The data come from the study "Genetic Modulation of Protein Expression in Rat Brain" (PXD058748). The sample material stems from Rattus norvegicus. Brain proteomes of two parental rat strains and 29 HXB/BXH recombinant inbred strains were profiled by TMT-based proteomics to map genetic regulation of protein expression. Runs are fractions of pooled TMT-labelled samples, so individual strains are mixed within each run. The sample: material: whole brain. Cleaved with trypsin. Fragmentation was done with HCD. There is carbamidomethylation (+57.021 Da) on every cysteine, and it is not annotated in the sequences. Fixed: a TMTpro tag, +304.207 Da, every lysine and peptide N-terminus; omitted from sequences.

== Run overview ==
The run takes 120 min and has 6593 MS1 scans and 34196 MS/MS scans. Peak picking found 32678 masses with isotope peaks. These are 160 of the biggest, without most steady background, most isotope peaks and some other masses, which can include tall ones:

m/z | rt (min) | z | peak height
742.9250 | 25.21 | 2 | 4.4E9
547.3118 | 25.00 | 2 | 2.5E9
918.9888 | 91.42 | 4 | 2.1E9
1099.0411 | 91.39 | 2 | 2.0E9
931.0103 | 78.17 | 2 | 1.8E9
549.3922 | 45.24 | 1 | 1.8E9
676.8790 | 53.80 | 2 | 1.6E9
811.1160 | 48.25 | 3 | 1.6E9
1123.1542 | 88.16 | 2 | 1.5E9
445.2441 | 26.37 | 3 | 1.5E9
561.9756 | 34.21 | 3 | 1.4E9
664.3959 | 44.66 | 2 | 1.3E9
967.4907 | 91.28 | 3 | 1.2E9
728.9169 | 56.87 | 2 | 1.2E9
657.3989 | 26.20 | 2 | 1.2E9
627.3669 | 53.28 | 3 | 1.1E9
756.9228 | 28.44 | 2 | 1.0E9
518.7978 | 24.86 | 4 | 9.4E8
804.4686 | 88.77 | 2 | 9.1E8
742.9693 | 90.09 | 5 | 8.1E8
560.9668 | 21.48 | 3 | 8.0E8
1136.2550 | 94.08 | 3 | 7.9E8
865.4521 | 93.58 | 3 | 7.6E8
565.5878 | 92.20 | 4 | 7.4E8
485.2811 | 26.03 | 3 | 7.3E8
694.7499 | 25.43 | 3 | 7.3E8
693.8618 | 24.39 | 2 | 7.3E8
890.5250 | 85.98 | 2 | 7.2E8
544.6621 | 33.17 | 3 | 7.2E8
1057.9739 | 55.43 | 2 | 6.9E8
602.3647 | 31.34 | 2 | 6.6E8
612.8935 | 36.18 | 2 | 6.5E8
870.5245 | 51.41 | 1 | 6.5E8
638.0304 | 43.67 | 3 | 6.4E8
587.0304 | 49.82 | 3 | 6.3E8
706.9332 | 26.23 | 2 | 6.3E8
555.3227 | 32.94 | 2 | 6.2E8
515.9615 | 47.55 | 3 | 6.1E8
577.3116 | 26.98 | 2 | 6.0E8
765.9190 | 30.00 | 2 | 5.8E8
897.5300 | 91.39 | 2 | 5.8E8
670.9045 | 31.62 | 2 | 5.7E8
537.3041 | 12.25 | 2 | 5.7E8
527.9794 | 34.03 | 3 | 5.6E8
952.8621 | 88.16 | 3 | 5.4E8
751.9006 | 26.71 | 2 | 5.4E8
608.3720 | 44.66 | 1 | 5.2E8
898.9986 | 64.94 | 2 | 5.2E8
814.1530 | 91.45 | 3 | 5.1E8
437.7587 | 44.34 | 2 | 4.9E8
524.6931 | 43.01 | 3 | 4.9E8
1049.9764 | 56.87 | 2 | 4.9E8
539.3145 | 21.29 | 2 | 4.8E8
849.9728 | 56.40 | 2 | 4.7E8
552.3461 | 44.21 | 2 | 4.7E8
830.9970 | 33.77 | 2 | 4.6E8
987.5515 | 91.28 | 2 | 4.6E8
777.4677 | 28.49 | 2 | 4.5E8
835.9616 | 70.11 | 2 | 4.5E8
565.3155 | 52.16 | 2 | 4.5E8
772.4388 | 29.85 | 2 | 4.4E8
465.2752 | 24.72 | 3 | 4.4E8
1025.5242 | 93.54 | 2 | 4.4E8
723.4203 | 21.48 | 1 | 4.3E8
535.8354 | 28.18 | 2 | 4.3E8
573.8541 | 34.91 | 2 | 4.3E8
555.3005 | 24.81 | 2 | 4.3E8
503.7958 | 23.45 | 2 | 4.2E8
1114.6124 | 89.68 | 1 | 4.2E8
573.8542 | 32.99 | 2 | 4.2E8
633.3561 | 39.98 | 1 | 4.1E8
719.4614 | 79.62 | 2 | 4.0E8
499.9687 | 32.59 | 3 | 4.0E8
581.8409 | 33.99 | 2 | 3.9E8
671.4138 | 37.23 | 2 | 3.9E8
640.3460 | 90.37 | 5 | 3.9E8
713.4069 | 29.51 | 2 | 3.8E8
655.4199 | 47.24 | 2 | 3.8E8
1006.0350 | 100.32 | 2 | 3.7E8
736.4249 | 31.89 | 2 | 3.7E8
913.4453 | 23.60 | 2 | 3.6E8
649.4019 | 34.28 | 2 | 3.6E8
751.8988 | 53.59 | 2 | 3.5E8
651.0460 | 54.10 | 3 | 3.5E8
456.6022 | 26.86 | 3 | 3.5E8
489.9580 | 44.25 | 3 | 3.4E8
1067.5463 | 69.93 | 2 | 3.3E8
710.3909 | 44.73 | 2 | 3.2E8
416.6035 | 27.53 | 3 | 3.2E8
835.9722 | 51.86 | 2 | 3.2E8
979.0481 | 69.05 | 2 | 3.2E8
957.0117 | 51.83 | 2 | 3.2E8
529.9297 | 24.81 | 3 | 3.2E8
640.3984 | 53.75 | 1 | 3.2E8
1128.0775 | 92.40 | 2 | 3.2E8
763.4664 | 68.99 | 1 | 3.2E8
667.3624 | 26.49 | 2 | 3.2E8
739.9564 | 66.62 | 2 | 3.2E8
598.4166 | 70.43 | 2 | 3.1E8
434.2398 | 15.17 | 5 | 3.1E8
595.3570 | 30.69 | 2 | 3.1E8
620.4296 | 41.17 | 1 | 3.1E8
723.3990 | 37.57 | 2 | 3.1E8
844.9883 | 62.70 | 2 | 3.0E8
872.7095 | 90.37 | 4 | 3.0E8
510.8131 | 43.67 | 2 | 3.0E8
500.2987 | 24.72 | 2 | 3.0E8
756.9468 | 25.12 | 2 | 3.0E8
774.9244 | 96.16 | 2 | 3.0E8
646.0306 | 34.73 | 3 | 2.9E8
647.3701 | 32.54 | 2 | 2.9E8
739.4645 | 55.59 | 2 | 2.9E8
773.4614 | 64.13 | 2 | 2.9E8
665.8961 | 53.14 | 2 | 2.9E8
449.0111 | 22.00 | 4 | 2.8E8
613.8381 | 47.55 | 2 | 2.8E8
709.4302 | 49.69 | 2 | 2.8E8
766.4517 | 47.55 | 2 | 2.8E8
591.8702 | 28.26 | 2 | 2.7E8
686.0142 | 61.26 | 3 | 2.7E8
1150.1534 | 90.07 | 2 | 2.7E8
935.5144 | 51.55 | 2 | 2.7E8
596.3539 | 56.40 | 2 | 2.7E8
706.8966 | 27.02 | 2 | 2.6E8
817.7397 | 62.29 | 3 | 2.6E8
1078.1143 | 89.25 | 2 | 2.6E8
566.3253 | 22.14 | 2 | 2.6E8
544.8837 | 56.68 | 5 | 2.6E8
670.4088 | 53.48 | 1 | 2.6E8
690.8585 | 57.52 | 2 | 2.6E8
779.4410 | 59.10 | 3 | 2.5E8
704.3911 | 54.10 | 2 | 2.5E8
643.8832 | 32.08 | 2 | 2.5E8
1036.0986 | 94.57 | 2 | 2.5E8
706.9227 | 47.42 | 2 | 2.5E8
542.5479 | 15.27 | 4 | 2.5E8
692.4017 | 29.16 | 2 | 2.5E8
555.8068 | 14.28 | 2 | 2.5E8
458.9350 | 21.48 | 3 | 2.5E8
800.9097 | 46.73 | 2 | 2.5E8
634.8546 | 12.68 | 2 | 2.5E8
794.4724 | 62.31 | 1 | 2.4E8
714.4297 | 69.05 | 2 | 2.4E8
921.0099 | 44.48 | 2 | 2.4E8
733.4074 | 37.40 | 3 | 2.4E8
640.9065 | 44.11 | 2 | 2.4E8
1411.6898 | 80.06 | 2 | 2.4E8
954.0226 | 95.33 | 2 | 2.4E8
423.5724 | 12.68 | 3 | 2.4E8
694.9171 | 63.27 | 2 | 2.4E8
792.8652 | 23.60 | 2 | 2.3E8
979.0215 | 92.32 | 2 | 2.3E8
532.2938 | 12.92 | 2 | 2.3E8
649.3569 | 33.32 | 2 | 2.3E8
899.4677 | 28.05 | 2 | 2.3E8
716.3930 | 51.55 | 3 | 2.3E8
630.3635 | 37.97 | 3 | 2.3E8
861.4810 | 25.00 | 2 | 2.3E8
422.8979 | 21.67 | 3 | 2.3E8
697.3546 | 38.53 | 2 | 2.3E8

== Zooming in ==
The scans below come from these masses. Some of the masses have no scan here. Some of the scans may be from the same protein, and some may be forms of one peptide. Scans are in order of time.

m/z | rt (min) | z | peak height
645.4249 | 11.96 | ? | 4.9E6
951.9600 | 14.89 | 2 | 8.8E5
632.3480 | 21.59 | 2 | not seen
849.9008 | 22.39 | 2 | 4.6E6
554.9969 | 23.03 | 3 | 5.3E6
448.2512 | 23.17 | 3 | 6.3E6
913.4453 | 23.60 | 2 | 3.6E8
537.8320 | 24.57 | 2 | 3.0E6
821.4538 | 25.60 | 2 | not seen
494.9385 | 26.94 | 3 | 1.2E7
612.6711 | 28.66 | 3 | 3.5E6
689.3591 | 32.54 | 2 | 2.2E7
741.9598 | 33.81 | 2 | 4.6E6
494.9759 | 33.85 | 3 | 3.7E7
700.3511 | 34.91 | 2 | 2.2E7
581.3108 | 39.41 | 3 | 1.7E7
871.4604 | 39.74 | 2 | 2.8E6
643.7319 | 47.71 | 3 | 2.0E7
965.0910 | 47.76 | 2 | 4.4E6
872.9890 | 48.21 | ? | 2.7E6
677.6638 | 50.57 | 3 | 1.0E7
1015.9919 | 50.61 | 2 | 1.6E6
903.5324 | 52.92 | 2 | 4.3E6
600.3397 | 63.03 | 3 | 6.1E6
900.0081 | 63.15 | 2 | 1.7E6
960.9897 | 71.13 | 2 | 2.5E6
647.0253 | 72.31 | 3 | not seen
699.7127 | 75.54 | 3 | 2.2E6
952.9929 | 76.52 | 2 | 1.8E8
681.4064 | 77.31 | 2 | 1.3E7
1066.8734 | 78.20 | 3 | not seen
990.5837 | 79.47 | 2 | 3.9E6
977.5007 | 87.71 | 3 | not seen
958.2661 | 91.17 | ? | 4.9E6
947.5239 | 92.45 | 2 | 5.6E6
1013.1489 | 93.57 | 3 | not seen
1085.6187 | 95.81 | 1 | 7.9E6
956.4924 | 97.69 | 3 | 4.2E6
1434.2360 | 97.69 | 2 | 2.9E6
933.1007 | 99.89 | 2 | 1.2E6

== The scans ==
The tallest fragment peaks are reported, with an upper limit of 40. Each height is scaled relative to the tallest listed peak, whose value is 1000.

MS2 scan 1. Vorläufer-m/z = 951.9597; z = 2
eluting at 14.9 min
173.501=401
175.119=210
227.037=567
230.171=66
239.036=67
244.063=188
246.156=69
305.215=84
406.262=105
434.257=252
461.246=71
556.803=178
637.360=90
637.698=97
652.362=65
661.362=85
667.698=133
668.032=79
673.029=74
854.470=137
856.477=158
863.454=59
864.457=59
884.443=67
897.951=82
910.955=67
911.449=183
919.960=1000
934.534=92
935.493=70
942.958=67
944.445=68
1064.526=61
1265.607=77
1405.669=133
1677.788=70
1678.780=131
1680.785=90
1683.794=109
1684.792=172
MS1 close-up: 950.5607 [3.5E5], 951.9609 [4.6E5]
Identified fragments: 175.119 is y1 +R, 246.156 is y2 +A, 461.246 is y4 +SQ, 661.362 is y6 +SI, 863.454 is y8 +TT, 1064.526 is y10 +NS, 1265.607 is y12 +SN, 434.257 is b1 +E, 1405.669 is y14-CH4SO, 406.262 is a1, 919.960 is p-CH4SO^2, 942.958 is p-H2O^2, 305.215 is intact tag, 864.457 is y8 iso1
Best hit: EGM(+15.99)SNNSTTSISQAR (99%)
From: Guanine nucleotide-binding protein subunit gamma (Gng4, A0A8I6AF64)

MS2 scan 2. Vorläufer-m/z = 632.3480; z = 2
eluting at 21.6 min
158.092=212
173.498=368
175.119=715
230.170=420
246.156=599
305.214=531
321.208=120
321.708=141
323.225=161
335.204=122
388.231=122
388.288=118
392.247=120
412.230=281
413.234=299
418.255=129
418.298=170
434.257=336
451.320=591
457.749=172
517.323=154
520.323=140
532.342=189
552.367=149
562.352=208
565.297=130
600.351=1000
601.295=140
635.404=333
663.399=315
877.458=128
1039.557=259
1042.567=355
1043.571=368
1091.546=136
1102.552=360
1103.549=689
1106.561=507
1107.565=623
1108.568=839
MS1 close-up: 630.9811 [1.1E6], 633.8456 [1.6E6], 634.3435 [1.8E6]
Identified fragments: 175.119 is y1 +R, 246.156 is y2 +A, 601.295 is y5 +PEE, 392.247 is b1 +S, 562.352 is b3 +GL, 663.399 is b4 +T, 158.092 is y1-NH3, 635.404 is a4, 305.214 is intact tag
Best hit: SGLTPEEAR (75%)
From: Formin homology 2 domain containing 3 (Fhod3, F1LRX2), if the peptide is right

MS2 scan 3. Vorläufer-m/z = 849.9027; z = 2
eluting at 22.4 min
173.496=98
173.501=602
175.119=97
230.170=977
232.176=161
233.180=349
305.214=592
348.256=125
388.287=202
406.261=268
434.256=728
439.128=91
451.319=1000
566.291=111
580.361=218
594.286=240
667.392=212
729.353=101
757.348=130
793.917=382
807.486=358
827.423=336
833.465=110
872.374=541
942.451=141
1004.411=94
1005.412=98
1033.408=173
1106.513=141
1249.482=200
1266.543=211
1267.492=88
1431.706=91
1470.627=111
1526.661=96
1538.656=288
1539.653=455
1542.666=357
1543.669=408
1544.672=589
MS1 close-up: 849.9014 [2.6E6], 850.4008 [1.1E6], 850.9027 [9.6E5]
Identified fragments: 451.319 is y1 +K, 580.361 is y2 +E, 667.392 is y3 +S, 827.423 is y4 +C, 942.451 is y5 +D, 434.256 is b1 +E, 594.286 is b2 +C, 757.348 is b3 +Y, 872.374 is b4 +D, 406.261 is a1, 566.291 is a2, 729.353 is a3, 439.128 is internal-CYD, 305.214 is intact tag
Best hit: ECYDCSEK (99%)
From: 1-phosphatidylinositol 3-phosphate 5-kinase (Pikfyve, A0A8I5YBG1)

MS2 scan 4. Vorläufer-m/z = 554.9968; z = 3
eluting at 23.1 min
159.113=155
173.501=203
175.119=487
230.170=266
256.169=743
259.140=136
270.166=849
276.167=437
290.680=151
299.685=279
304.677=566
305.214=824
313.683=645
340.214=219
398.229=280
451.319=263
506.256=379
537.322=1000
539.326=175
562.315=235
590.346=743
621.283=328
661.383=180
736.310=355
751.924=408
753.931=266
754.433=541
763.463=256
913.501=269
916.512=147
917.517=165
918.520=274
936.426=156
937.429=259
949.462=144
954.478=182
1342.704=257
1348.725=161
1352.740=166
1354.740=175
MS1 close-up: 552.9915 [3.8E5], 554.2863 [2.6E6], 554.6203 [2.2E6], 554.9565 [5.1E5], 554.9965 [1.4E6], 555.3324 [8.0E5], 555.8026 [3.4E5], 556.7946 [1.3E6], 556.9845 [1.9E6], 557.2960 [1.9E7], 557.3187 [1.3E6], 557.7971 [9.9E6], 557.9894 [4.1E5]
Identified fragments: 451.319 is y1 +K, 763.463 is y4 +PSQ, 537.322 is y7^2 +GPR, 590.346 is b3 +GLD, 305.214 is intact tag
Best hit: GLDGPRPSQK (90%)
From: Neurobeachin (Nbea, A0A8I6AP41)

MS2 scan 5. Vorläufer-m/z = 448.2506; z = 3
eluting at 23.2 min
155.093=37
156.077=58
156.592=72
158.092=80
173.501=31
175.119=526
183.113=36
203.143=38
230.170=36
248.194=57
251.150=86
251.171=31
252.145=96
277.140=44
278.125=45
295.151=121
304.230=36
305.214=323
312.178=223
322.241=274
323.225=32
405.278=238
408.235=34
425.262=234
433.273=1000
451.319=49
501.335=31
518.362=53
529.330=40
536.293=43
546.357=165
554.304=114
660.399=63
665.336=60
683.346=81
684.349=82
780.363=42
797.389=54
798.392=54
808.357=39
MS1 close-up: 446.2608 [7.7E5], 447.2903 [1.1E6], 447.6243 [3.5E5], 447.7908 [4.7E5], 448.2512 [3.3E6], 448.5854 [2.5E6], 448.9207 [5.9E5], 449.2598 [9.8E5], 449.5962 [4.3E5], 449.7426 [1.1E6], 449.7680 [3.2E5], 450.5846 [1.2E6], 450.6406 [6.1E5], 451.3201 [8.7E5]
Identified fragments: 175.119 is y1 +R, 312.178 is y2 +H, 156.592 is y2^2, 425.262 is y3 +L, 554.304 is y4 +E, 683.346 is y5 +E, 797.389 is y6 +N, 433.273 is b1 +Q, 546.357 is b2 +L, 660.399 is b3 +N, 158.092 is y1-NH3, 295.151 is y2-NH3, 408.235 is y3-NH3, 536.293 is y4-H2O, 665.336 is y5-H2O, 780.363 is y6-NH3, 529.330 is b2-NH3, 405.278 is a1, 518.362 is a2, 251.150 is internal-LH, 305.214 is intact tag, 798.392 is y6 iso1
Best hit: QLNEELHR (99%)
From: 1-phosphatidylinositol 3-phosphate 5-kinase (Pikfyve, A0A8I5YBG1)

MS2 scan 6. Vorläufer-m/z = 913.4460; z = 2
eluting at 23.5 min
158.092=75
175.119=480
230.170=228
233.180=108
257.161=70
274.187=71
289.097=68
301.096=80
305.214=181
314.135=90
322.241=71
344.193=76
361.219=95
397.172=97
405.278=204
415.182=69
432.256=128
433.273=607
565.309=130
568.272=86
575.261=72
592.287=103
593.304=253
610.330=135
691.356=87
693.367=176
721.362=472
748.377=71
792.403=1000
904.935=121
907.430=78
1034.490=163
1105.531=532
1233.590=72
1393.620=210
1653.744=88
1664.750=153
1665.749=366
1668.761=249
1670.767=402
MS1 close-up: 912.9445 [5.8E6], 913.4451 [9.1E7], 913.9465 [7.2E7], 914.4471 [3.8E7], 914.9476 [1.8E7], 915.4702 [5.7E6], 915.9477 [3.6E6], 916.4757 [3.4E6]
Identified fragments: 175.119 is y1 +R, 274.187 is y2 +V, 361.219 is y3 +S, 432.256 is y4 +A, 592.287 is y5 +C, 691.356 is y6 +V, 792.403 is y7 +T, 907.430 is y8 +D, 1105.531 is y10 +PT, 1233.590 is y11 +Q, 1393.620 is y12 +C, 433.273 is b1 +Q, 593.304 is b2 +C, 721.362 is b3 +Q, 1034.490 is b6 +PTD, 158.092 is y1-NH3, 257.161 is y2-NH3, 344.193 is y3-NH3, 575.261 is y5-NH3, 405.278 is a1, 565.309 is a2, 693.367 is a3, 904.935 is p-NH3^2, 289.097 is internal-CQ, 314.135 is internal-PTD, 415.182 is internal-PTDT, 305.214 is intact tag
Best hit: QCQPTDTVCASVR (99%)
From: Lymphocyte antigen 6H (Ly6h, F1LNW6)

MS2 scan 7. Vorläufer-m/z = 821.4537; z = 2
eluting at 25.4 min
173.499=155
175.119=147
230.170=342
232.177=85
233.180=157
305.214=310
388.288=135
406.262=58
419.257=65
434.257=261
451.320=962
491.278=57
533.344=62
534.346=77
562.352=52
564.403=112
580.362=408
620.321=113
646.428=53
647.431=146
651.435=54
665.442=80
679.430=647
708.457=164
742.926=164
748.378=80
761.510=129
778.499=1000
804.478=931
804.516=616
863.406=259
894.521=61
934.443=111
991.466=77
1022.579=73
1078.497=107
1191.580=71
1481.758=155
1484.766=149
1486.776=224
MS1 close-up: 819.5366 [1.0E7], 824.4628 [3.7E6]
Identified fragments: 451.320 is y1 +K, 564.403 is y2 +L, 651.435 is y3 +S, 708.457 is y4 +G, 894.521 is y6 +DA, 1022.579 is y7 +Q, 434.257 is b1 +E, 491.278 is b2 +G, 620.321 is b3 +E, 748.378 is b4 +Q, 863.406 is b5 +D, 934.443 is b6 +A, 991.466 is b7 +G, 1078.497 is b8 +S, 1191.580 is b9 +L, 406.262 is a1, 305.214 is intact tag
Best hit: EGEQDAGSLK (99%)
From: Zinc finger CCCH-type containing 4 (Zc3h4, A0A8I6G746)

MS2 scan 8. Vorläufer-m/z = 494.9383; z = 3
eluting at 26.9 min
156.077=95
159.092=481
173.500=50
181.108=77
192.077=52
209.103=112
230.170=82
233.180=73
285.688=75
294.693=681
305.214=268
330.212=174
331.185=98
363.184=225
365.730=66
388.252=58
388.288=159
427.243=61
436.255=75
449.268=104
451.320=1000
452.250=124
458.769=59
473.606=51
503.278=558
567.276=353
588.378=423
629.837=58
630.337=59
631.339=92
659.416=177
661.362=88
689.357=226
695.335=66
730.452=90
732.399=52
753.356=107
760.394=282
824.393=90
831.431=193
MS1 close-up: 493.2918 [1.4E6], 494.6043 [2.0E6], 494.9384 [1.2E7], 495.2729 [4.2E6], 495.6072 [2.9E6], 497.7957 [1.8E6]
Identified fragments: 451.320 is y1 +K, 588.378 is y2 +H, 294.693 is y2^2, 659.416 is y3 +A, 330.212 is y3^2, 730.452 is y4 +A, 365.730 is y4^2, 458.769 is y5^2 +W, 452.250 is b1 +M(+15.99), 567.276 is b2 +D, 753.356 is b3 +W, 824.393 is b4 +A, 503.278 is b2-CH4SO, 689.357 is b3-CH4SO, 760.394 is b4-CH4SO, 831.431 is b5-CH4SO, 473.606 is p-CH4SO^3, 181.108 is internal-AH-CO, 209.103 is internal-AH, 159.092 is immonium W, 305.214 is intact tag
Best hit: M(+15.99)DWAAHK (99%)
From: Protein NDRG2 (Ndrg2, Q8VBU2)

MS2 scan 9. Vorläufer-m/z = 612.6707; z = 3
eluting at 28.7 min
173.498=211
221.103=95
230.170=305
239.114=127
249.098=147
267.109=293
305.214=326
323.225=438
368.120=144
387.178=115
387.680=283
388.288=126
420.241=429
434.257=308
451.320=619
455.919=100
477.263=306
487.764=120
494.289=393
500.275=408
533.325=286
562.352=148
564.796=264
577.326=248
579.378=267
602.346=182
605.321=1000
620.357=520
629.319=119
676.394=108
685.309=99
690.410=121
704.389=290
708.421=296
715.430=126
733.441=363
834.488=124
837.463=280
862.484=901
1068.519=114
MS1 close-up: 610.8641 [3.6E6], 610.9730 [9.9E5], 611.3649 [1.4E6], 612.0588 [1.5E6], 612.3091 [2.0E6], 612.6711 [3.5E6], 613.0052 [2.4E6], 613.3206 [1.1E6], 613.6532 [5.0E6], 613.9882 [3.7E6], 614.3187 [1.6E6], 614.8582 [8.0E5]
Identified fragments: 451.320 is y1 +K, 579.378 is y2 +Q, 708.421 is y3 +E, 837.463 is y4 +E, 487.764 is y5^2 +H, 434.257 is b1 +E, 533.325 is b2 +V, 620.357 is b3 +S, 733.441 is b4 +L, 862.484 is b5 +E, 500.275 is b6^2 +H, 564.796 is b7^2 +E, 629.319 is b8^2 +E, 562.352 is y2-NH3, 690.410 is y3-H2O, 602.346 is b3-H2O, 715.430 is b4-H2O, 834.488 is a5, 239.114 is internal-EH-CO, 249.098 is internal-EH-H2O, 267.109 is internal-EH, 305.214 is intact tag
Best hit: EVSLEHEEQK (99%)
From: Citron rho-interacting kinase (Cit, E9PSL7)

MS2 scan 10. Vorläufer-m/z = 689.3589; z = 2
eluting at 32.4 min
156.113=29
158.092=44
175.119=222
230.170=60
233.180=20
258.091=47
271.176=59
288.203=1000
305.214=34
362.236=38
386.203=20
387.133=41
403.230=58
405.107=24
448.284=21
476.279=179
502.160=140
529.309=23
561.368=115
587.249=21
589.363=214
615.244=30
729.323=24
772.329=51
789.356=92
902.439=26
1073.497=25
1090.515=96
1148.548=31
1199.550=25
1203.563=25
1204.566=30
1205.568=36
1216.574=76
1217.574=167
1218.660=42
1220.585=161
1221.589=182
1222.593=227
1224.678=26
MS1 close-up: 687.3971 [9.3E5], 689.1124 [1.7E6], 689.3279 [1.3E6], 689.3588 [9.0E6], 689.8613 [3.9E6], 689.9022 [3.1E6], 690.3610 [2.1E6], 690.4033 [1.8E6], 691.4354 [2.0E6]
Identified fragments: 175.119 is y1 +R, 288.203 is y2 +L, 403.230 is y3 +D, 789.356 is y6 +PCE, 902.439 is y7 +L, 362.236 is b1 +G, 476.279 is b2 +N, 589.363 is b3 +L, 1090.515 is b7, 158.092 is y1-NH3, 271.176 is y2-NH3, 386.203 is y3-NH3, 772.329 is y6-NH3, 1073.497 is b7-NH3, 448.284 is a2, 561.368 is a3, 258.091 is internal-PC, 387.133 is internal-PCE, 405.107 is internal-CED, 502.160 is internal-PCED, 615.244 is internal-PCEDL, 305.214 is intact tag
Best hit: GNLPCEDLR (99%)
From: Connector enhancer of kinase suppressor of ras 2 (Cnksr2, Q9Z1T4)

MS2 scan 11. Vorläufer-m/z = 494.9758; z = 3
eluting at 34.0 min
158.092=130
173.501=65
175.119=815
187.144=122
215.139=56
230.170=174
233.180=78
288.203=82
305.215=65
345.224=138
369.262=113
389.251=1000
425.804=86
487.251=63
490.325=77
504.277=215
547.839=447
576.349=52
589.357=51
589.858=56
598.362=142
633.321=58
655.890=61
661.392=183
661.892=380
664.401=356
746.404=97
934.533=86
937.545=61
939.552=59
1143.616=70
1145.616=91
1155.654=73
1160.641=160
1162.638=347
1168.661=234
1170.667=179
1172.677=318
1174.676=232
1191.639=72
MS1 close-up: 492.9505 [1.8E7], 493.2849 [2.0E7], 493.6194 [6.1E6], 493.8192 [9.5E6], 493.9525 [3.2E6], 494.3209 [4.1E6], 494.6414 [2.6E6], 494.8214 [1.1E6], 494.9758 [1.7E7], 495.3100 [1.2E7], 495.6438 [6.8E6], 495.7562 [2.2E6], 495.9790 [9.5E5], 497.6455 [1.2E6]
Identified fragments: 175.119 is y1 +R, 288.203 is y2 +I, 389.251 is y3 +T, 504.277 is y4 +D, 633.321 is y5 +E, 746.404 is y6 +L, 369.262 is b1^2 +K, 425.804 is b2^2 +L, 490.325 is b3^2 +E, 547.839 is b4^2 +D, 598.362 is b5^2 +T, 158.092 is y1-NH3, 487.251 is y4-NH3, 589.357 is b5-H2O^2, 187.144 is internal-TI-CO, 215.139 is internal-TI, 305.215 is intact tag, 589.858 is b5-H2O^2 iso1
Best hit: KLEDTIR (99%)
From: Calcium-dependent secretion activator 1 (Cadps, Q62717)

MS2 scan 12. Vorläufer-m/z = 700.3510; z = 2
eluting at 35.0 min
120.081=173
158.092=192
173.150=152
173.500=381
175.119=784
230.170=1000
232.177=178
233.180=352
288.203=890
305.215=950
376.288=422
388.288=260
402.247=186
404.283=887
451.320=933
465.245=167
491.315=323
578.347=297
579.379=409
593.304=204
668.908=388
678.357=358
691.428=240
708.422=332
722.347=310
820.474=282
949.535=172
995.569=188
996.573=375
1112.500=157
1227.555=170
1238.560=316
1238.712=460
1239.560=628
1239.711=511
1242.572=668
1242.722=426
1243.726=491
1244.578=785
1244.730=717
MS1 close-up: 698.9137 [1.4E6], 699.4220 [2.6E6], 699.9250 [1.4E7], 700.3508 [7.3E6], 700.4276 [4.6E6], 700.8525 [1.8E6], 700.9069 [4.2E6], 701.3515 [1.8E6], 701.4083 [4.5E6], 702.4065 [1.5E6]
Identified fragments: 175.119 is y1 +R, 288.203 is y2 +L, 678.357 is y5 +FNE, 465.245 is b1 +C, 593.304 is b2 +Q, 722.347 is b3 +E, 1112.500 is b6 +FNE, 158.092 is y1-NH3, 120.081 is immonium F, 305.215 is intact tag
Best hit: CQEFNELR (99%)
From: Synaptotagmin-3 (Syt3, P40748)

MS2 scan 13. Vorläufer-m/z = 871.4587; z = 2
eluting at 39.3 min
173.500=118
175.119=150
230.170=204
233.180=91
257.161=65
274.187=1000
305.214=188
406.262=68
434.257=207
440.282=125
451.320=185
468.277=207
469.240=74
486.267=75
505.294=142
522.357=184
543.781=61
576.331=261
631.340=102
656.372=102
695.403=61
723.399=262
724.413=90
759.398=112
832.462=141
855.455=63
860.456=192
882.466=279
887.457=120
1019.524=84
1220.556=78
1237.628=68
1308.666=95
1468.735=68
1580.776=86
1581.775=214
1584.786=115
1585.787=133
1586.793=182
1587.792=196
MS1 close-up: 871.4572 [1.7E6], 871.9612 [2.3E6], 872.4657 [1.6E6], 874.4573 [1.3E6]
Identified fragments: 175.119 is y1 +R, 274.187 is y2 +V, 486.267 is y4 +PD, 656.372 is y6 +VA, 882.466 is y8 +PE, 1019.524 is y9 +H, 1237.628 is y11 +AF, 1308.666 is y12 +A, 434.257 is b1 +E, 505.294 is b2 +A, 576.331 is b3 +A, 723.399 is b4 +F, 860.456 is b5 +H, 543.781 is b7^2 +PE, 1468.735 is b11, 257.161 is y2-NH3, 469.240 is y4-NH3, 406.262 is a1, 695.403 is a4, 832.462 is a5, 305.214 is intact tag
Best hit: EAAFHPEVAPDVR (99%)
From: Talin 1 (Tln1, G3V852)

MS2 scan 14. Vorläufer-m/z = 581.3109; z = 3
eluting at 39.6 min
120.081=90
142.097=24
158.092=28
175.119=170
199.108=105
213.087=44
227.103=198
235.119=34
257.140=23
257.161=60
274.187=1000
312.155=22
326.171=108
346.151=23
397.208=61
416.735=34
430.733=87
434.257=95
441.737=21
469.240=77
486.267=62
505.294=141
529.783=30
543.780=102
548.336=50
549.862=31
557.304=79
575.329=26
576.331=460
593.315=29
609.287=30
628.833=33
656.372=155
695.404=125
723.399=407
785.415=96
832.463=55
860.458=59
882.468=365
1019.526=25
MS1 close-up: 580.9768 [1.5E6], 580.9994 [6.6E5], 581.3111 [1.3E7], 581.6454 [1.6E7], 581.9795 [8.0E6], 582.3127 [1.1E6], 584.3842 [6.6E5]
The same neutral mass as scan 13, at another charge and at about the same time. Shared peaks include scan 13's b5, b7^2, y1, y2, y4, y6, y8 and y9.
Identified fragments: 175.119 is y1 +R, 274.187 is y2 +V, 486.267 is y4 +PD, 557.304 is y5 +A, 656.372 is y6 +V, 785.415 is y7 +E, 882.468 is y8 +P, 441.737 is y8^2, 1019.526 is y9 +H, 434.257 is b1 +E, 505.294 is b2 +A, 576.331 is b3 +A, 723.399 is b4 +F, 860.458 is b5 +H, 430.733 is b5^2, 543.780 is b7^2 +PE, 593.315 is b8^2 +V, 628.833 is b9^2 +A, 158.092 is y1-NH3, 257.161 is y2-NH3, 469.240 is y4-NH3, 548.336 is a3, 695.404 is a4, 832.463 is a5, 199.108 is internal-PE-CO, 213.087 is internal-PD, 227.103 is internal-PE, 235.119 is internal-HP, 312.155 is internal-PDV, 326.171 is internal-PEV, 397.208 is internal-PEVA, 609.287 is internal-PEVAPD, 120.081 is immonium F
Best hit: EAAFHPEVAPDVR (99%)
From: Talin 1 (Tln1, G3V852)

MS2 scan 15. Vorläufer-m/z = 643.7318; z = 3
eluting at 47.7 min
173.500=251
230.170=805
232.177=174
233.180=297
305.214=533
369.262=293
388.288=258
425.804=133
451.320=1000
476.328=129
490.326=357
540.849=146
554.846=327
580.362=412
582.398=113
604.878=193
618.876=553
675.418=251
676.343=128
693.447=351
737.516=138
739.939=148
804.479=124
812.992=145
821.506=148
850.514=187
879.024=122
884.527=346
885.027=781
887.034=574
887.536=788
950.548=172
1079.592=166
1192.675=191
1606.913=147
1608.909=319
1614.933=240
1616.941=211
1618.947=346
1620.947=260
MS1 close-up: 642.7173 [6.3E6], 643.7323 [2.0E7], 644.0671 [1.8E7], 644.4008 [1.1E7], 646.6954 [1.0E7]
Identified fragments: 451.320 is y1 +K, 580.362 is y2 +E, 693.447 is y3 +L, 821.506 is y4 +Q, 950.548 is y5 +E, 1079.592 is y6 +E, 1192.675 is y7 +L, 737.516 is b1 +K, 369.262 is b1^2, 425.804 is b2^2 +L, 490.326 is b3^2 +E, 554.846 is b4^2 +E, 618.876 is b5^2 +Q, 675.418 is b6^2 +L, 739.939 is b7^2 +E, 804.479 is y4-NH3, 305.214 is intact tag
Best hit: KLEEQLEK (99%)
From: Citron rho-interacting kinase (Cit, E9PSL7)

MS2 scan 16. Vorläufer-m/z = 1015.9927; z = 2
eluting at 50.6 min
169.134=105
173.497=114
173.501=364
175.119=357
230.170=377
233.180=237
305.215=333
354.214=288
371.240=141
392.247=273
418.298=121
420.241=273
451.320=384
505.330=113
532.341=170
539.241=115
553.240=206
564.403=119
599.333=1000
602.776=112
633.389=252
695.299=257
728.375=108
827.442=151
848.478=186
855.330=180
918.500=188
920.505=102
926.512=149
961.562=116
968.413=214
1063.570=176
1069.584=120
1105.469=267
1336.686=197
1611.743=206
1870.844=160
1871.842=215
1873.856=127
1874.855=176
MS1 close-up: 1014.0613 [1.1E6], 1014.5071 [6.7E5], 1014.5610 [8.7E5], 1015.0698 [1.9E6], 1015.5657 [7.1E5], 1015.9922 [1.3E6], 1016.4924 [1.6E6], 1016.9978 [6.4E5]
Identified fragments: 175.119 is y1 +R, 371.240 is y3 +PV, 599.333 is y5 +PM, 728.375 is y6 +E, 827.442 is y7 +V, 926.512 is y8 +V, 1063.570 is y9 +H, 1336.686 is y11 +CL, 1611.743 is y13 +CD, 420.241 is b1 +D, 695.299 is b3 +CD, 855.330 is b4 +C, 968.413 is b5 +L, 1105.469 is b6 +H, 602.776 is b7^2 +V, 354.214 is y3-NH3, 392.247 is a1, 305.215 is intact tag
Best hit: DCDCLHVVEPMPVR (99%)
From: TMEM9 domain family, member B (Tmem9b, D3ZW49)

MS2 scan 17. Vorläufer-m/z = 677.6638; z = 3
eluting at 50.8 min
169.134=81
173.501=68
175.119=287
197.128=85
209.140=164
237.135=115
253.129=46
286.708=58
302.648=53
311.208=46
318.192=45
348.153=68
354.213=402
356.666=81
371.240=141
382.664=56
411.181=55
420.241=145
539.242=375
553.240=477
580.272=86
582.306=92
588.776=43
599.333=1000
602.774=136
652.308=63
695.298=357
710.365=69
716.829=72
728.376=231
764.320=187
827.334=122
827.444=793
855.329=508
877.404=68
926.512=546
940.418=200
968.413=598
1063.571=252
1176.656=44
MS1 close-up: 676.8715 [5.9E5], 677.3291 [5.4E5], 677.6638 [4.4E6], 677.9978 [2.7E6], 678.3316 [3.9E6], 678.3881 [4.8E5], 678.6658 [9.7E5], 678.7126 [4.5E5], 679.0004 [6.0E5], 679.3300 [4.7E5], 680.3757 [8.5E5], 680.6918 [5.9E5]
The same neutral mass as scan 16, at another charge and at about the same time. The peaks in common include scan 16's b7^2, y1, y3, y5, y6, y7, y8 and y9.
Identified fragments: 175.119 is y1 +R, 371.240 is y3 +PV, 599.333 is y5 +PM, 728.376 is y6 +E, 827.444 is y7 +V, 926.512 is y8 +V, 1063.571 is y9 +H, 1176.656 is y10 +L, 420.241 is b1 +D, 580.272 is b2 +C, 695.298 is b3 +D, 855.329 is b4 +C, 968.413 is b5 +L, 553.240 is b6^2 +H, 602.774 is b7^2 +V, 652.308 is b8^2 +V, 716.829 is b9^2 +E, 354.213 is y3-NH3, 582.306 is y5-NH3, 710.365 is y6-H2O, 827.334 is a4, 940.418 is a5, 169.134 is internal-PV-CO, 197.128 is internal-PV, 209.140 is internal-HV-CO, 237.135 is internal-HV, 411.181 is internal-CLH
Best hit: DCDCLHVVEPMPVR (99%)
From: TMEM9 domain family, member B (Tmem9b, D3ZW49)

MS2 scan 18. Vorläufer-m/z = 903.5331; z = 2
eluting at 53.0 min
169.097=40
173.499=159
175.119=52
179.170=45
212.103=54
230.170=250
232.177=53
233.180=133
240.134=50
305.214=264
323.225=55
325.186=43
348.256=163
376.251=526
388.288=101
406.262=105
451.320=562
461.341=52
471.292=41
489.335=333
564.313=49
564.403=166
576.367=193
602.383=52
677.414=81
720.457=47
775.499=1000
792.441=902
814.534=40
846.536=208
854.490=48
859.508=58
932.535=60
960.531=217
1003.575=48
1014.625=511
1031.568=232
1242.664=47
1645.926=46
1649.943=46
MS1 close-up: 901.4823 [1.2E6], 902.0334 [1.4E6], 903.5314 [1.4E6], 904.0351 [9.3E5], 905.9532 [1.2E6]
Identified fragments: 451.320 is y1 +K, 564.403 is y2 +L, 775.499 is y4 +PN, 846.536 is y5 +A, 1014.625 is y7 +PA, 376.251 is b1 +A, 489.335 is b2 +L, 576.367 is b3 +S, 677.414 is b4 +T, 792.441 is b5 +D, 960.531 is b7 +PA, 1031.568 is b8 +A, 1242.664 is b10 +PN, 348.256 is a1, 461.341 is a2, 932.535 is a7, 1003.575 is a8, 169.097 is internal-PA, 212.103 is internal-PN, 240.134 is internal-PAA, 325.186 is internal-PNL, 564.313 is internal-PAAPNL, 305.214 is intact tag
Best hit: ALSTDPAAPNLK (99%)
From: Talin 1 (Tln1, G3V852)

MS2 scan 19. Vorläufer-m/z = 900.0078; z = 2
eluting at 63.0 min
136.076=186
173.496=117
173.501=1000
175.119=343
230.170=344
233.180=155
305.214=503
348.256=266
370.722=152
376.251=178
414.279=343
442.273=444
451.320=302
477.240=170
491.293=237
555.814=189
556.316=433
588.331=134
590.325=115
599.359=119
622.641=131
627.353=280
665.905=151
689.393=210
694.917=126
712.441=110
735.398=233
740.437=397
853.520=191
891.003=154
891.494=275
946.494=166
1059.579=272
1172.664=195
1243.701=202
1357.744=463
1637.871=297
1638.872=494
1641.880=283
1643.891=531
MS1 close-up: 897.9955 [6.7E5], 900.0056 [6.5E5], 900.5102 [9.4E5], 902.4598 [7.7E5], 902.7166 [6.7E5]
Identified fragments: 175.119 is y1 +R, 477.240 is y4 +SQS, 590.325 is y5 +I, 689.393 is y6 +V, 946.494 is y8 +QE, 1059.579 is y9 +I, 1172.664 is y10 +L, 1243.701 is y11 +A, 1357.744 is y12 +N, 442.273 is b1 +H, 556.316 is b2 +N, 627.353 is b3 +A, 740.437 is b4 +L, 853.520 is b5 +I, 491.293 is b6^2 +Q, 555.814 is b7^2 +E, 414.279 is a1, 599.359 is a3, 712.441 is a4, 891.003 is p-H2O^2, 891.494 is p-NH3^2, 305.214 is intact tag
Best hit: HNALIQEVISQSR (99%)
From: Cullin 2 (Cul2, D4A0H4)

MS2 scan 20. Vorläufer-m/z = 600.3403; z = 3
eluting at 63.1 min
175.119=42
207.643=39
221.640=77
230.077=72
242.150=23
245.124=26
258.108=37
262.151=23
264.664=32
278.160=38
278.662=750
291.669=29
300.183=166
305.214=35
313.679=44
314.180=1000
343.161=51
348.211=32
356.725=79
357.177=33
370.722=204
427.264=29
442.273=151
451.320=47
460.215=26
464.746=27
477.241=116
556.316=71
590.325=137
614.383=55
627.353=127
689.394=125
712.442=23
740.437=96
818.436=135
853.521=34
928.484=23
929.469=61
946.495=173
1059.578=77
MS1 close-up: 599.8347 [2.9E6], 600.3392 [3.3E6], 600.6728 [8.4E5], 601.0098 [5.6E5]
The same neutral mass as scan 19, in a different charge state and at about the same time. Shared peaks include that scan's b4, b5, y1, y4, y5, y6, y8 and y9.
Identified fragments: 175.119 is y1 +R, 262.151 is y2 +S, 477.241 is y4 +SQ, 590.325 is y5 +I, 689.394 is y6 +V, 818.436 is y7 +E, 946.495 is y8 +Q, 1059.578 is y9 +I, 442.273 is b1 +H, 221.640 is b1^2, 556.316 is b2 +N, 278.662 is b2^2, 627.353 is b3 +A, 314.180 is b3^2, 740.437 is b4 +L, 370.722 is b4^2, 853.521 is b5 +I, 427.264 is b5^2, 245.124 is y2-NH3, 460.215 is y4-NH3, 928.484 is y8-H2O, 929.469 is y8-NH3, 464.746 is y8-H2O^2, 712.442 is a4, 242.150 is internal-IQ, 258.108 is internal-QE, 357.177 is internal-QEV, 305.214 is intact tag
Best hit: HNALIQEVISQSR (99%)
From: Cullin 2 (Cul2, D4A0H4)

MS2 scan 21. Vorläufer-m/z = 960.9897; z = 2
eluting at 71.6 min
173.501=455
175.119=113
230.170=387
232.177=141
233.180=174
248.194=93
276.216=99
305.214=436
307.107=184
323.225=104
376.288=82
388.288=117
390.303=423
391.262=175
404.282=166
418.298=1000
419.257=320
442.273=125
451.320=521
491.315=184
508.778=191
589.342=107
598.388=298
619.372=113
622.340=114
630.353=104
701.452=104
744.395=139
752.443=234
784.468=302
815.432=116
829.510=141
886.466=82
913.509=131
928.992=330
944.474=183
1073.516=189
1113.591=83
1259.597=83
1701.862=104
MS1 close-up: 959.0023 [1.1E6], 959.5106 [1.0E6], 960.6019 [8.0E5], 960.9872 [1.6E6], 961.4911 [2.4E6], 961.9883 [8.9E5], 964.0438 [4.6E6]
Identified fragments: 451.320 is y1 +K, 598.388 is y2 +F, 784.468 is y3 +W, 913.509 is y4 +E, 1113.591 is y6 +AE, 419.257 is b1 +N, 630.353 is b3-CH4SO, 744.395 is b4-CH4SO, 815.432 is b5-CH4SO, 944.474 is b6-CH4SO, 1073.516 is b7-CH4SO, 1259.597 is b8-CH4SO, 391.262 is a1, 928.992 is p-CH4SO^2, 305.214 is intact tag
Best hit: NM(+15.99)QNAEEWFK (99%)
From: Neurofilament light polypeptide (Nefl, P19527)

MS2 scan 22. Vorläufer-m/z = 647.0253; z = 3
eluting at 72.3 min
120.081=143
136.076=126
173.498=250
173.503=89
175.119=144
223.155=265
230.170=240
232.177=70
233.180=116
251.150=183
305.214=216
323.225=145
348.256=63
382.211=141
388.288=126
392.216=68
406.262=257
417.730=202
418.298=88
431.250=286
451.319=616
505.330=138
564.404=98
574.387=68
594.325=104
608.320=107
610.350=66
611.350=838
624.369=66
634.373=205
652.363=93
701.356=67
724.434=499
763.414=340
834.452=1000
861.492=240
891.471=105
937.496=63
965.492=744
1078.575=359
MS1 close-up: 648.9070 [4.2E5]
Identified fragments: 451.319 is y1 +K, 611.350 is y2 +C, 724.434 is y3 +I, 861.492 is y4 +H, 431.250 is y4^2, 406.262 is b1 +T, 505.330 is b2 +V, 634.373 is b3 +E, 763.414 is b4 +E, 834.452 is b5 +A, 965.492 is b6 +M, 1078.575 is b7 +L, 608.320 is b8^2 +H, 594.325 is y2-NH3, 937.496 is a6, 223.155 is internal-LH-CO, 251.150 is internal-LH, 305.214 is intact tag
Best hit: TVEEAMLHICK (99%)
From: RNA helicase (Rig1, A0A8I6GKW7)

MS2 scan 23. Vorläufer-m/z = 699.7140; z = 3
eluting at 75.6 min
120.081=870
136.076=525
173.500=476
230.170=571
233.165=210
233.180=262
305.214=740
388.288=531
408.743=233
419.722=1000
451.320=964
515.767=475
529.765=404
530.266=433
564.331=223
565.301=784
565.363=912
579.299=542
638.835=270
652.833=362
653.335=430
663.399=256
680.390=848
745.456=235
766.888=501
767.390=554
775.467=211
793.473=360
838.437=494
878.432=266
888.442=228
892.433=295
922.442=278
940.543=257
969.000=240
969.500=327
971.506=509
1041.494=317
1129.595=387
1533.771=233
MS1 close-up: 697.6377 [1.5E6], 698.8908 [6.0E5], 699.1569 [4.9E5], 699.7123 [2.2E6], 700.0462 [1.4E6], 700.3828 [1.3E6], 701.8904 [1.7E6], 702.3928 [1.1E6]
Identified fragments: 451.320 is y1 +K, 565.363 is y2 +N, 680.390 is y3 +D, 793.473 is y4 +L, 940.543 is y5 +F, 838.437 is b4, 419.722 is b4^2, 529.765 is b6^2 +GY, 579.299 is b7^2 +V, 652.833 is b8^2 +F, 766.888 is b10^2 +LD, 775.467 is y4-H2O, 878.432 is b5-NH3, 1041.494 is b6-NH3, 120.081 is immonium F, 136.076 is immonium Y, 305.214 is intact tag, 530.266 is b6^2 iso1, 653.335 is b8^2 iso1, 767.390 is b10^2 iso1
Best hit: DRFDGYVFLDNK (99%)
From: UPF3B, regulator of nonsense mediated mRNA decay (Upf3b, A0A0U1RRP3)

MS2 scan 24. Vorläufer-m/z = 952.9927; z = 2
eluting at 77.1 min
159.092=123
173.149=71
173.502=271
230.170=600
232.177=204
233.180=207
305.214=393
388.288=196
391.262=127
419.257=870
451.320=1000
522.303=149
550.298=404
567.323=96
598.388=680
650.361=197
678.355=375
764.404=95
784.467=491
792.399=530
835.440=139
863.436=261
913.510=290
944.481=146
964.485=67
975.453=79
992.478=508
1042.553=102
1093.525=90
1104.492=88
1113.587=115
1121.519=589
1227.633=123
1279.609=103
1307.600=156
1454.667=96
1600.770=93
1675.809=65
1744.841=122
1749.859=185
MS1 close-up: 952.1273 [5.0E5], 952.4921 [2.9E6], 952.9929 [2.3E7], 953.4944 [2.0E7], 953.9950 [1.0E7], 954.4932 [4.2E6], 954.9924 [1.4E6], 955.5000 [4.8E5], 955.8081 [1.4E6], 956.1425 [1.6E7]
Compared with scan 21, this peptide measures about 15.99 Da lighter. Recurring here: that scan's b1, y1, y2, y3, y4 and y6.
Identified fragments: 451.320 is y1 +K, 598.388 is y2 +F, 784.467 is y3 +W, 913.510 is y4 +E, 1042.553 is y5 +E, 1113.587 is y6 +A, 1227.633 is y7 +N, 419.257 is b1 +N, 550.298 is b2 +M, 678.355 is b3 +Q, 792.399 is b4 +N, 863.436 is b5 +A, 992.478 is b6 +E, 1121.519 is b7 +E, 1307.600 is b8 +W, 1454.667 is b9 +F, 975.453 is b6-NH3, 1104.492 is b7-NH3, 391.262 is a1, 522.303 is a2, 650.361 is a3, 764.404 is a4, 835.440 is a5, 964.485 is a6, 1093.525 is a7, 1279.609 is a8, 944.481 is p-NH3^2, 159.092 is immonium W, 305.214 is intact tag
Best hit: NMQNAEEWFK (99%)
From: Neurofilament light polypeptide (Nefl, P19527)

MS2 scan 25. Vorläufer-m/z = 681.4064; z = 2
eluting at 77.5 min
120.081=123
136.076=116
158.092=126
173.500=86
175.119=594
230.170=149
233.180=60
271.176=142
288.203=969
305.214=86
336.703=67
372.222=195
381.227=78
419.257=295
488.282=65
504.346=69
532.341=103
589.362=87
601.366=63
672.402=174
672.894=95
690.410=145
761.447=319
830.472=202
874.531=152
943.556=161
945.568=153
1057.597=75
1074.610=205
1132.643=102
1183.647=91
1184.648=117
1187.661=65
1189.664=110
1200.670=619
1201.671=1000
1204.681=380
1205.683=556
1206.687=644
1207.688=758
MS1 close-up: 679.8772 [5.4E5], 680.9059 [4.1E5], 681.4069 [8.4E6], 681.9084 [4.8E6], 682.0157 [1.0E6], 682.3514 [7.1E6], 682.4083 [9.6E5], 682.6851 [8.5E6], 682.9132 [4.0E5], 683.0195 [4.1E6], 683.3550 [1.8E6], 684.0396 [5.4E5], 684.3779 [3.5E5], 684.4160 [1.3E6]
Identified fragments: 175.119 is y1 +R, 288.203 is y2 +L, 488.282 is y4 +AE, 601.366 is y5 +L, 672.402 is y6 +A, 336.703 is y6^2, 830.472 is y8 +GT, 943.556 is y9 +L, 419.257 is b1 +N, 532.341 is b2 +L, 589.362 is b3 +G, 690.410 is b4 +T, 761.447 is b5 +A, 874.531 is b6 +L, 945.568 is b7 +A, 1074.610 is b8 +E, 158.092 is y1-NH3, 271.176 is y2-NH3, 504.346 is a2, 672.894 is p-NH3^2, 305.214 is intact tag
Best hit: NLGTALAELR (99%)
From: Talin 1 (Tln1, G3V852)

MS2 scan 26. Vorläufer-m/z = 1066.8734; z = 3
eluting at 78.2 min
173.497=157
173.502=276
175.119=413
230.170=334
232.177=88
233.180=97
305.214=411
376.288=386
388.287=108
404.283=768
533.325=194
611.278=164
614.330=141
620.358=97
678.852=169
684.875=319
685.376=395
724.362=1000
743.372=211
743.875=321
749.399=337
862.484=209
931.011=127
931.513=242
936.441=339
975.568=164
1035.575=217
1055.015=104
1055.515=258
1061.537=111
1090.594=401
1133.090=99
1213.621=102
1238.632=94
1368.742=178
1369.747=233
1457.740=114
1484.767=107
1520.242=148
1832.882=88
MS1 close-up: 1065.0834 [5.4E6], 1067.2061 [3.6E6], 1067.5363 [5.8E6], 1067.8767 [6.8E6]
Identified fragments: 175.119 is y1 +R, 611.278 is y5, 724.362 is y6 +I, 936.441 is y8 +PD, 1368.742 is y9 +K, 684.875 is y9^2, 1055.015 is y15^2, 404.283 is b1 +V, 533.325 is b2 +E, 620.358 is b3 +S, 749.399 is b4 +E, 862.484 is b5 +L, 975.568 is b6 +L, 1090.594 is b7 +D, 614.330 is b8^2 +H, 678.852 is b9^2 +E, 743.372 is b10^2 +E, 376.288 is a1, 305.214 is intact tag, 685.376 is y9^2 iso1, 743.875 is b10^2 iso1, 1055.515 is y15^2 iso1, 1369.747 is y9 iso1
Best hit: VESELLDHEEMVDKPDIGSYER (99%)
From: Dmx-like 2 (Dmxl2, F1M3W5)

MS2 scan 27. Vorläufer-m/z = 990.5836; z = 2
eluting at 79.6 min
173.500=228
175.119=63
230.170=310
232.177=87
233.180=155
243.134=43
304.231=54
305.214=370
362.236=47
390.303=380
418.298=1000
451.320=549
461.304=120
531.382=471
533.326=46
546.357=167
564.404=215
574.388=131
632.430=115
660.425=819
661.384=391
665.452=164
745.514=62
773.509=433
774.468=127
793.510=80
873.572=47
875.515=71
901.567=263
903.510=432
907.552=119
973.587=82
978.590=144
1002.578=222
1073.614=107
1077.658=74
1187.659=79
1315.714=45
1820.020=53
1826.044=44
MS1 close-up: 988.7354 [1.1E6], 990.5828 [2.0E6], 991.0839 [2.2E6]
Identified fragments: 451.320 is y1 +K, 564.404 is y2 +L, 665.452 is y3 +T, 793.510 is y4 +Q, 907.552 is y5 +N, 978.590 is y6 +A, 1077.658 is y7 +V, 418.298 is b1 +L, 546.357 is b2 +Q, 661.384 is b3 +D, 774.468 is b4 +L, 903.510 is b5 +E, 1002.578 is b6 +V, 1073.614 is b7 +A, 1187.659 is b8 +N, 1315.714 is b9 +Q, 390.303 is a1, 875.515 is a5, 243.134 is internal-LE, 305.214 is intact tag
Best hit: LQDLEVANQTLK (99%)
From: Autophagy-related protein 16-1 (Atg16l1, A0A0G2K9U6)

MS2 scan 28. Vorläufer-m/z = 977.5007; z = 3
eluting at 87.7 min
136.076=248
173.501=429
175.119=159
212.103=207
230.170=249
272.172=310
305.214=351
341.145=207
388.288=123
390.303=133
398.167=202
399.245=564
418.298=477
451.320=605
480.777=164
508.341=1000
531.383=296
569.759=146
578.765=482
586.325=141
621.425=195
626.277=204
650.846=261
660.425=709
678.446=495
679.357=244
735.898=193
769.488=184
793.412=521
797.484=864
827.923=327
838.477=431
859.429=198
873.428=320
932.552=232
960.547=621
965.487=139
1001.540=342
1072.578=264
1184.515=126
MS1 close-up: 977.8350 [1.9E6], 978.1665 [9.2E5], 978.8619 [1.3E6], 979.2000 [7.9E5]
Identified fragments: 451.320 is y1 +K, 508.341 is y2 +G, 621.425 is y3 +I, 678.446 is y4 +G, 838.477 is y5 +C, 1001.540 is y6 +Y, 1072.578 is y7 +A, 418.298 is b1 +I, 531.383 is b2 +I, 660.425 is b3 +E, 797.484 is b4 +H, 399.245 is b4^2, 960.547 is b5 +Y, 480.777 is b5^2, 586.325 is b7^2 +PN, 650.846 is b8^2 +E, 679.357 is b9^2 +G, 735.898 is b10^2 +L, 793.412 is b11^2 +D, 873.428 is b12^2 +C, 965.487 is b14^2 +LA, 390.303 is a1, 769.488 is a4, 932.552 is a5, 212.103 is internal-PN, 341.145 is internal-PNE, 398.167 is internal-PNEG, 626.277 is internal-PNEGLD, 136.076 is immonium Y, 305.214 is intact tag
Best hit: IIEHYPNEGLDCLAYCGIGK (99%)
From: E3 ubiquitin-protein ligase TTC3 (Ttc3, D3ZSP7)

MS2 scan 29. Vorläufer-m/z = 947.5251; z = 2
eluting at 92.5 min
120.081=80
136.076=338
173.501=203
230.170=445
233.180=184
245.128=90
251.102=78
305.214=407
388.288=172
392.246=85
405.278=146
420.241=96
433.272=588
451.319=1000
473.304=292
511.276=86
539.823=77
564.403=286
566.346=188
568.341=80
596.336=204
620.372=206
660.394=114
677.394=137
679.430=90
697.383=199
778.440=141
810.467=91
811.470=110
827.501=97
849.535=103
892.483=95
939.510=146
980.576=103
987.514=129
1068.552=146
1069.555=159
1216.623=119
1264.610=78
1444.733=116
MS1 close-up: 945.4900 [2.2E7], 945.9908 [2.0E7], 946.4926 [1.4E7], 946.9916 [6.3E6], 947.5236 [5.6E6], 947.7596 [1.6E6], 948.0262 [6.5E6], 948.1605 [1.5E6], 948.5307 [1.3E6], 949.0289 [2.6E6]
Identified fragments: 451.319 is y1 +K, 566.346 is y2 +D, 679.430 is y3 +L, 433.272 is b1 +Q, 596.336 is b2 +Y, 697.383 is b3 +T, 810.467 is b4 +L, 939.510 is b5 +E, 1068.552 is b6 +E, 405.278 is a1, 568.341 is a2, 120.081 is immonium F, 136.076 is immonium Y, 305.214 is intact tag, 1069.555 is b6 iso1
Best hit: QYTLEEFLDK (99%)
From: Citron rho-interacting kinase (Cit, E9PSL7)

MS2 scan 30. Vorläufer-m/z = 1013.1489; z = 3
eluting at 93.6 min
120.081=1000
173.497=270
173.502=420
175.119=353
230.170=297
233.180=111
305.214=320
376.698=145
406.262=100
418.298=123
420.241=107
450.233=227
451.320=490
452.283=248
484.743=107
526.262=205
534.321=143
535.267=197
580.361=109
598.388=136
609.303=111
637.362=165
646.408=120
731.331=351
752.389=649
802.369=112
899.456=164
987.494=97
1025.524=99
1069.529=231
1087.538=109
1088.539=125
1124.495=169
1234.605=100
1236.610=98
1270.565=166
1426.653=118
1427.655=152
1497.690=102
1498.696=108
Identified fragments: 175.119 is y1 +R, 731.331 is y6, 802.369 is y7 +A, 452.283 is b1 +F, 637.362 is b3 +GQ, 752.389 is b4 +D, 899.456 is b5 +F, 1087.538 is b7 +ST, 1234.605 is b8 +F, 1270.565 is y12-CH4SO, 1426.653 is y14-CH4SO, 1497.690 is y15-CH4SO, 1069.529 is b7-H2O, 120.081 is immonium F, 305.214 is intact tag, 1088.539 is b7 iso1, 1427.655 is y14-CH4SO iso1, 1498.696 is y15-CH4SO iso1
Best hit: FGQDFSTFLEAGVEM(+15.99)AGQAPSQEDR (90%)
From: Talin 1 (Tln1, G3V852)

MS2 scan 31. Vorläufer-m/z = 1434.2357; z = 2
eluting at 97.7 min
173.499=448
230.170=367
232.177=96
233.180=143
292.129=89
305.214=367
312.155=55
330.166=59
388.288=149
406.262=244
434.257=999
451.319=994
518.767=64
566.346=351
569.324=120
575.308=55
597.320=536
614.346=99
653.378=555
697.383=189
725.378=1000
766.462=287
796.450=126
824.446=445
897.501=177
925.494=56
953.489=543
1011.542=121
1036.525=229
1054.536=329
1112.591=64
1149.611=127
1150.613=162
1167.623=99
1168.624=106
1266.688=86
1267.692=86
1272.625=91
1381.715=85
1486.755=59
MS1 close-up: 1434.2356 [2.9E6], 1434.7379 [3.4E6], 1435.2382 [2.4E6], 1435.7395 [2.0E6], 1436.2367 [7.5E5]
Identified fragments: 451.319 is y1 +K, 566.346 is y2 +D, 653.378 is y3 +S, 766.462 is y4 +L, 897.501 is y5 +M, 1011.542 is y6 +N, 1112.591 is y7 +T, 1272.625 is y8 +C, 1486.755 is y10 +TL, 434.257 is b1 +E, 597.320 is b2 +Y, 725.378 is b3 +Q, 824.446 is b4 +V, 953.489 is b5 +E, 1054.536 is b6 +T, 1167.623 is b7 +I, 1266.688 is b8 +V, 1381.715 is b9 +D, 1036.525 is b6-H2O, 1149.611 is b7-H2O, 406.262 is a1, 569.324 is a2, 697.383 is a3, 796.450 is a4, 925.494 is a5, 292.129 is internal-YQ, 312.155 is internal-VET-H2O, 330.166 is internal-VET, 305.214 is intact tag, 1150.613 is b7-H2O iso1, 1168.624 is b7 iso1, 1267.692 is b8 iso1
Best hit: EYQVETIVDTLCTNMLSDK (99%)
From: Cullin-associated NEDD8-dissociated protein 1 (Cand1, P97536)

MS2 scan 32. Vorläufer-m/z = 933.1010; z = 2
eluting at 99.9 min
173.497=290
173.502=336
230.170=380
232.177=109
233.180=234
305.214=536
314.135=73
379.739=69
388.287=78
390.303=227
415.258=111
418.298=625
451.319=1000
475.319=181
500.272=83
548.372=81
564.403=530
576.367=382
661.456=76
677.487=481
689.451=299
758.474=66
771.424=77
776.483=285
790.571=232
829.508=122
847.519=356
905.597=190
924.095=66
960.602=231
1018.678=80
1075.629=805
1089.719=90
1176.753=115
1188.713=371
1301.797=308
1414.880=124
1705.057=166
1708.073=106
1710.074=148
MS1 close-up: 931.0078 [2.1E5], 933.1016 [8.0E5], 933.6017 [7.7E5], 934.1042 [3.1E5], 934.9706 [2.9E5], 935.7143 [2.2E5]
Identified fragments: 451.319 is y1 +K, 564.403 is y2 +I, 677.487 is y3 +L, 790.571 is y4 +I, 905.597 is y5 +D, 1018.678 is y6 +L, 1089.719 is y7 +A, 1176.753 is y8 +S, 418.298 is b1 +L, 475.319 is b2 +G, 576.367 is b3 +T, 689.451 is b4 +L, 776.483 is b5 +S, 847.519 is b6 +A, 960.602 is b7 +L, 1075.629 is b8 +D, 1188.713 is b9 +I, 1301.797 is b10 +L, 1414.880 is b11 +I, 758.474 is b5-H2O, 829.508 is b6-H2O, 390.303 is a1, 548.372 is a3, 661.456 is a4, 924.095 is p-H2O^2, 305.214 is intact tag
Best hit: LGTLSALDILIK (99%)
From: Cullin-associated NEDD8-dissociated protein 1 (Cand1, P97536)

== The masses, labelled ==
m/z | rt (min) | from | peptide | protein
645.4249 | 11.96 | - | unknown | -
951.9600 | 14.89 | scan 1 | EGM(+15.99)SNNSTTSISQAR | Gng4
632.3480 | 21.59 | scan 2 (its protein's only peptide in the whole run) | SGLTPEEAR (uncertain) | Fhod3, if the peptide is right (rests on one peptide)
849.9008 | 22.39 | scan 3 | ECYDCSEK | Pikfyve
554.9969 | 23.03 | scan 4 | GLDGPRPSQK | Nbea
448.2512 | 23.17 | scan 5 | QLNEELHR | Pikfyve
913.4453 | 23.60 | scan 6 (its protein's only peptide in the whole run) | QCQPTDTVCASVR | Ly6h (rests on one peptide)
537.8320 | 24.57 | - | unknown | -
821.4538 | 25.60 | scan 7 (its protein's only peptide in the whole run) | EGEQDAGSLK | Zc3h4 (rests on one peptide)
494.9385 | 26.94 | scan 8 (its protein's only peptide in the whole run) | M(+15.99)DWAAHK | Ndrg2 (rests on one peptide)
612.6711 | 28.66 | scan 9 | EVSLEHEEQK | Cit
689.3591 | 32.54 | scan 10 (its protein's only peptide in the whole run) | GNLPCEDLR | Cnksr2 (rests on one peptide)
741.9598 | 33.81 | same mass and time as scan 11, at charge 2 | KLEDTIR | Cadps
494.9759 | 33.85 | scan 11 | KLEDTIR | Cadps
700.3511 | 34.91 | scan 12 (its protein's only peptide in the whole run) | CQEFNELR | Syt3 (rests on one peptide)
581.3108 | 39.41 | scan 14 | EAAFHPEVAPDVR | Tln1
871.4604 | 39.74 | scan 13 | EAAFHPEVAPDVR | Tln1
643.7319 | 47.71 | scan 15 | KLEEQLEK | Cit
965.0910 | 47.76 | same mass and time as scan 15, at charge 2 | KLEEQLEK | Cit
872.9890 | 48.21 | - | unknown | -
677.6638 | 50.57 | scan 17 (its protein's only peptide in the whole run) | DCDCLHVVEPMPVR | Tmem9b (rests on one peptide)
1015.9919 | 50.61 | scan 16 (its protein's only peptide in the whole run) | DCDCLHVVEPMPVR | Tmem9b (rests on one peptide)
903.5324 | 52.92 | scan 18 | ALSTDPAAPNLK | Tln1
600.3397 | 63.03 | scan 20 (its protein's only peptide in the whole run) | HNALIQEVISQSR | Cul2 (rests on one peptide)
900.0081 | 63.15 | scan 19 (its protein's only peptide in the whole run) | HNALIQEVISQSR | Cul2 (rests on one peptide)
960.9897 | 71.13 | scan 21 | NM(+15.99)QNAEEWFK | Nefl
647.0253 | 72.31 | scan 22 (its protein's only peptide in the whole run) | TVEEAMLHICK | Rig1 (rests on one peptide)
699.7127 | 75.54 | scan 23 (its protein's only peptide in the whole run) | DRFDGYVFLDNK | Upf3b (rests on one peptide)
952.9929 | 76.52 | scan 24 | NMQNAEEWFK | Nefl
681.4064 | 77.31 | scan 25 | NLGTALAELR | Tln1
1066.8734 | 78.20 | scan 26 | VESELLDHEEMVDKPDIGSYER | Dmxl2
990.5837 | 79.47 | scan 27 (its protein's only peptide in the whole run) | LQDLEVANQTLK | Atg16l1 (rests on one peptide)
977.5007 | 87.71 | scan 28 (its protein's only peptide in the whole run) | IIEHYPNEGLDCLAYCGIGK | Ttc3 (rests on one peptide)
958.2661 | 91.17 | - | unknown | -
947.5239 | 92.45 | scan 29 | QYTLEEFLDK | Cit
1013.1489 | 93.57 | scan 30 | FGQDFSTFLEAGVEM(+15.99)AGQAPSQEDR | Tln1
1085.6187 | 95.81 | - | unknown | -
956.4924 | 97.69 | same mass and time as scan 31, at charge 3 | EYQVETIVDTLCTNMLSDK | Cand1
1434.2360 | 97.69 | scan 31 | EYQVETIVDTLCTNMLSDK | Cand1
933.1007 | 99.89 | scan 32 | LGTLSALDILIK | Cand1

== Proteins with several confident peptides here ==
- Scans 3 and 5: 2 peptides of 1-phosphatidylinositol 3-phosphate 5-kinase (Pikfyve, A0A8I5YBG1). These scans cover residues 115-122 and 195-202 of its 2129 residues.
- Scans 9, 15 and 29: 3 peptides of Citron rho-interacting kinase (Cit, E9PSL7). These scans cover residues 873-880, 901-910 and 1784-1793 of its 2055 residues.
- Scans 13, 14, 18, 25 and 30: 4 peptides of Talin 1 (Tln1, G3V852). These scans cover residues 1075-1084, 1323-1347, 1370-1381 and 2270-2282 of its 2590 residues.
- Scans 31 and 32: 2 peptides of Cullin-associated NEDD8-dissociated protein 1 (Cand1, P97536). These scans cover residues 81-99 and 668-679 of its 1230 residues.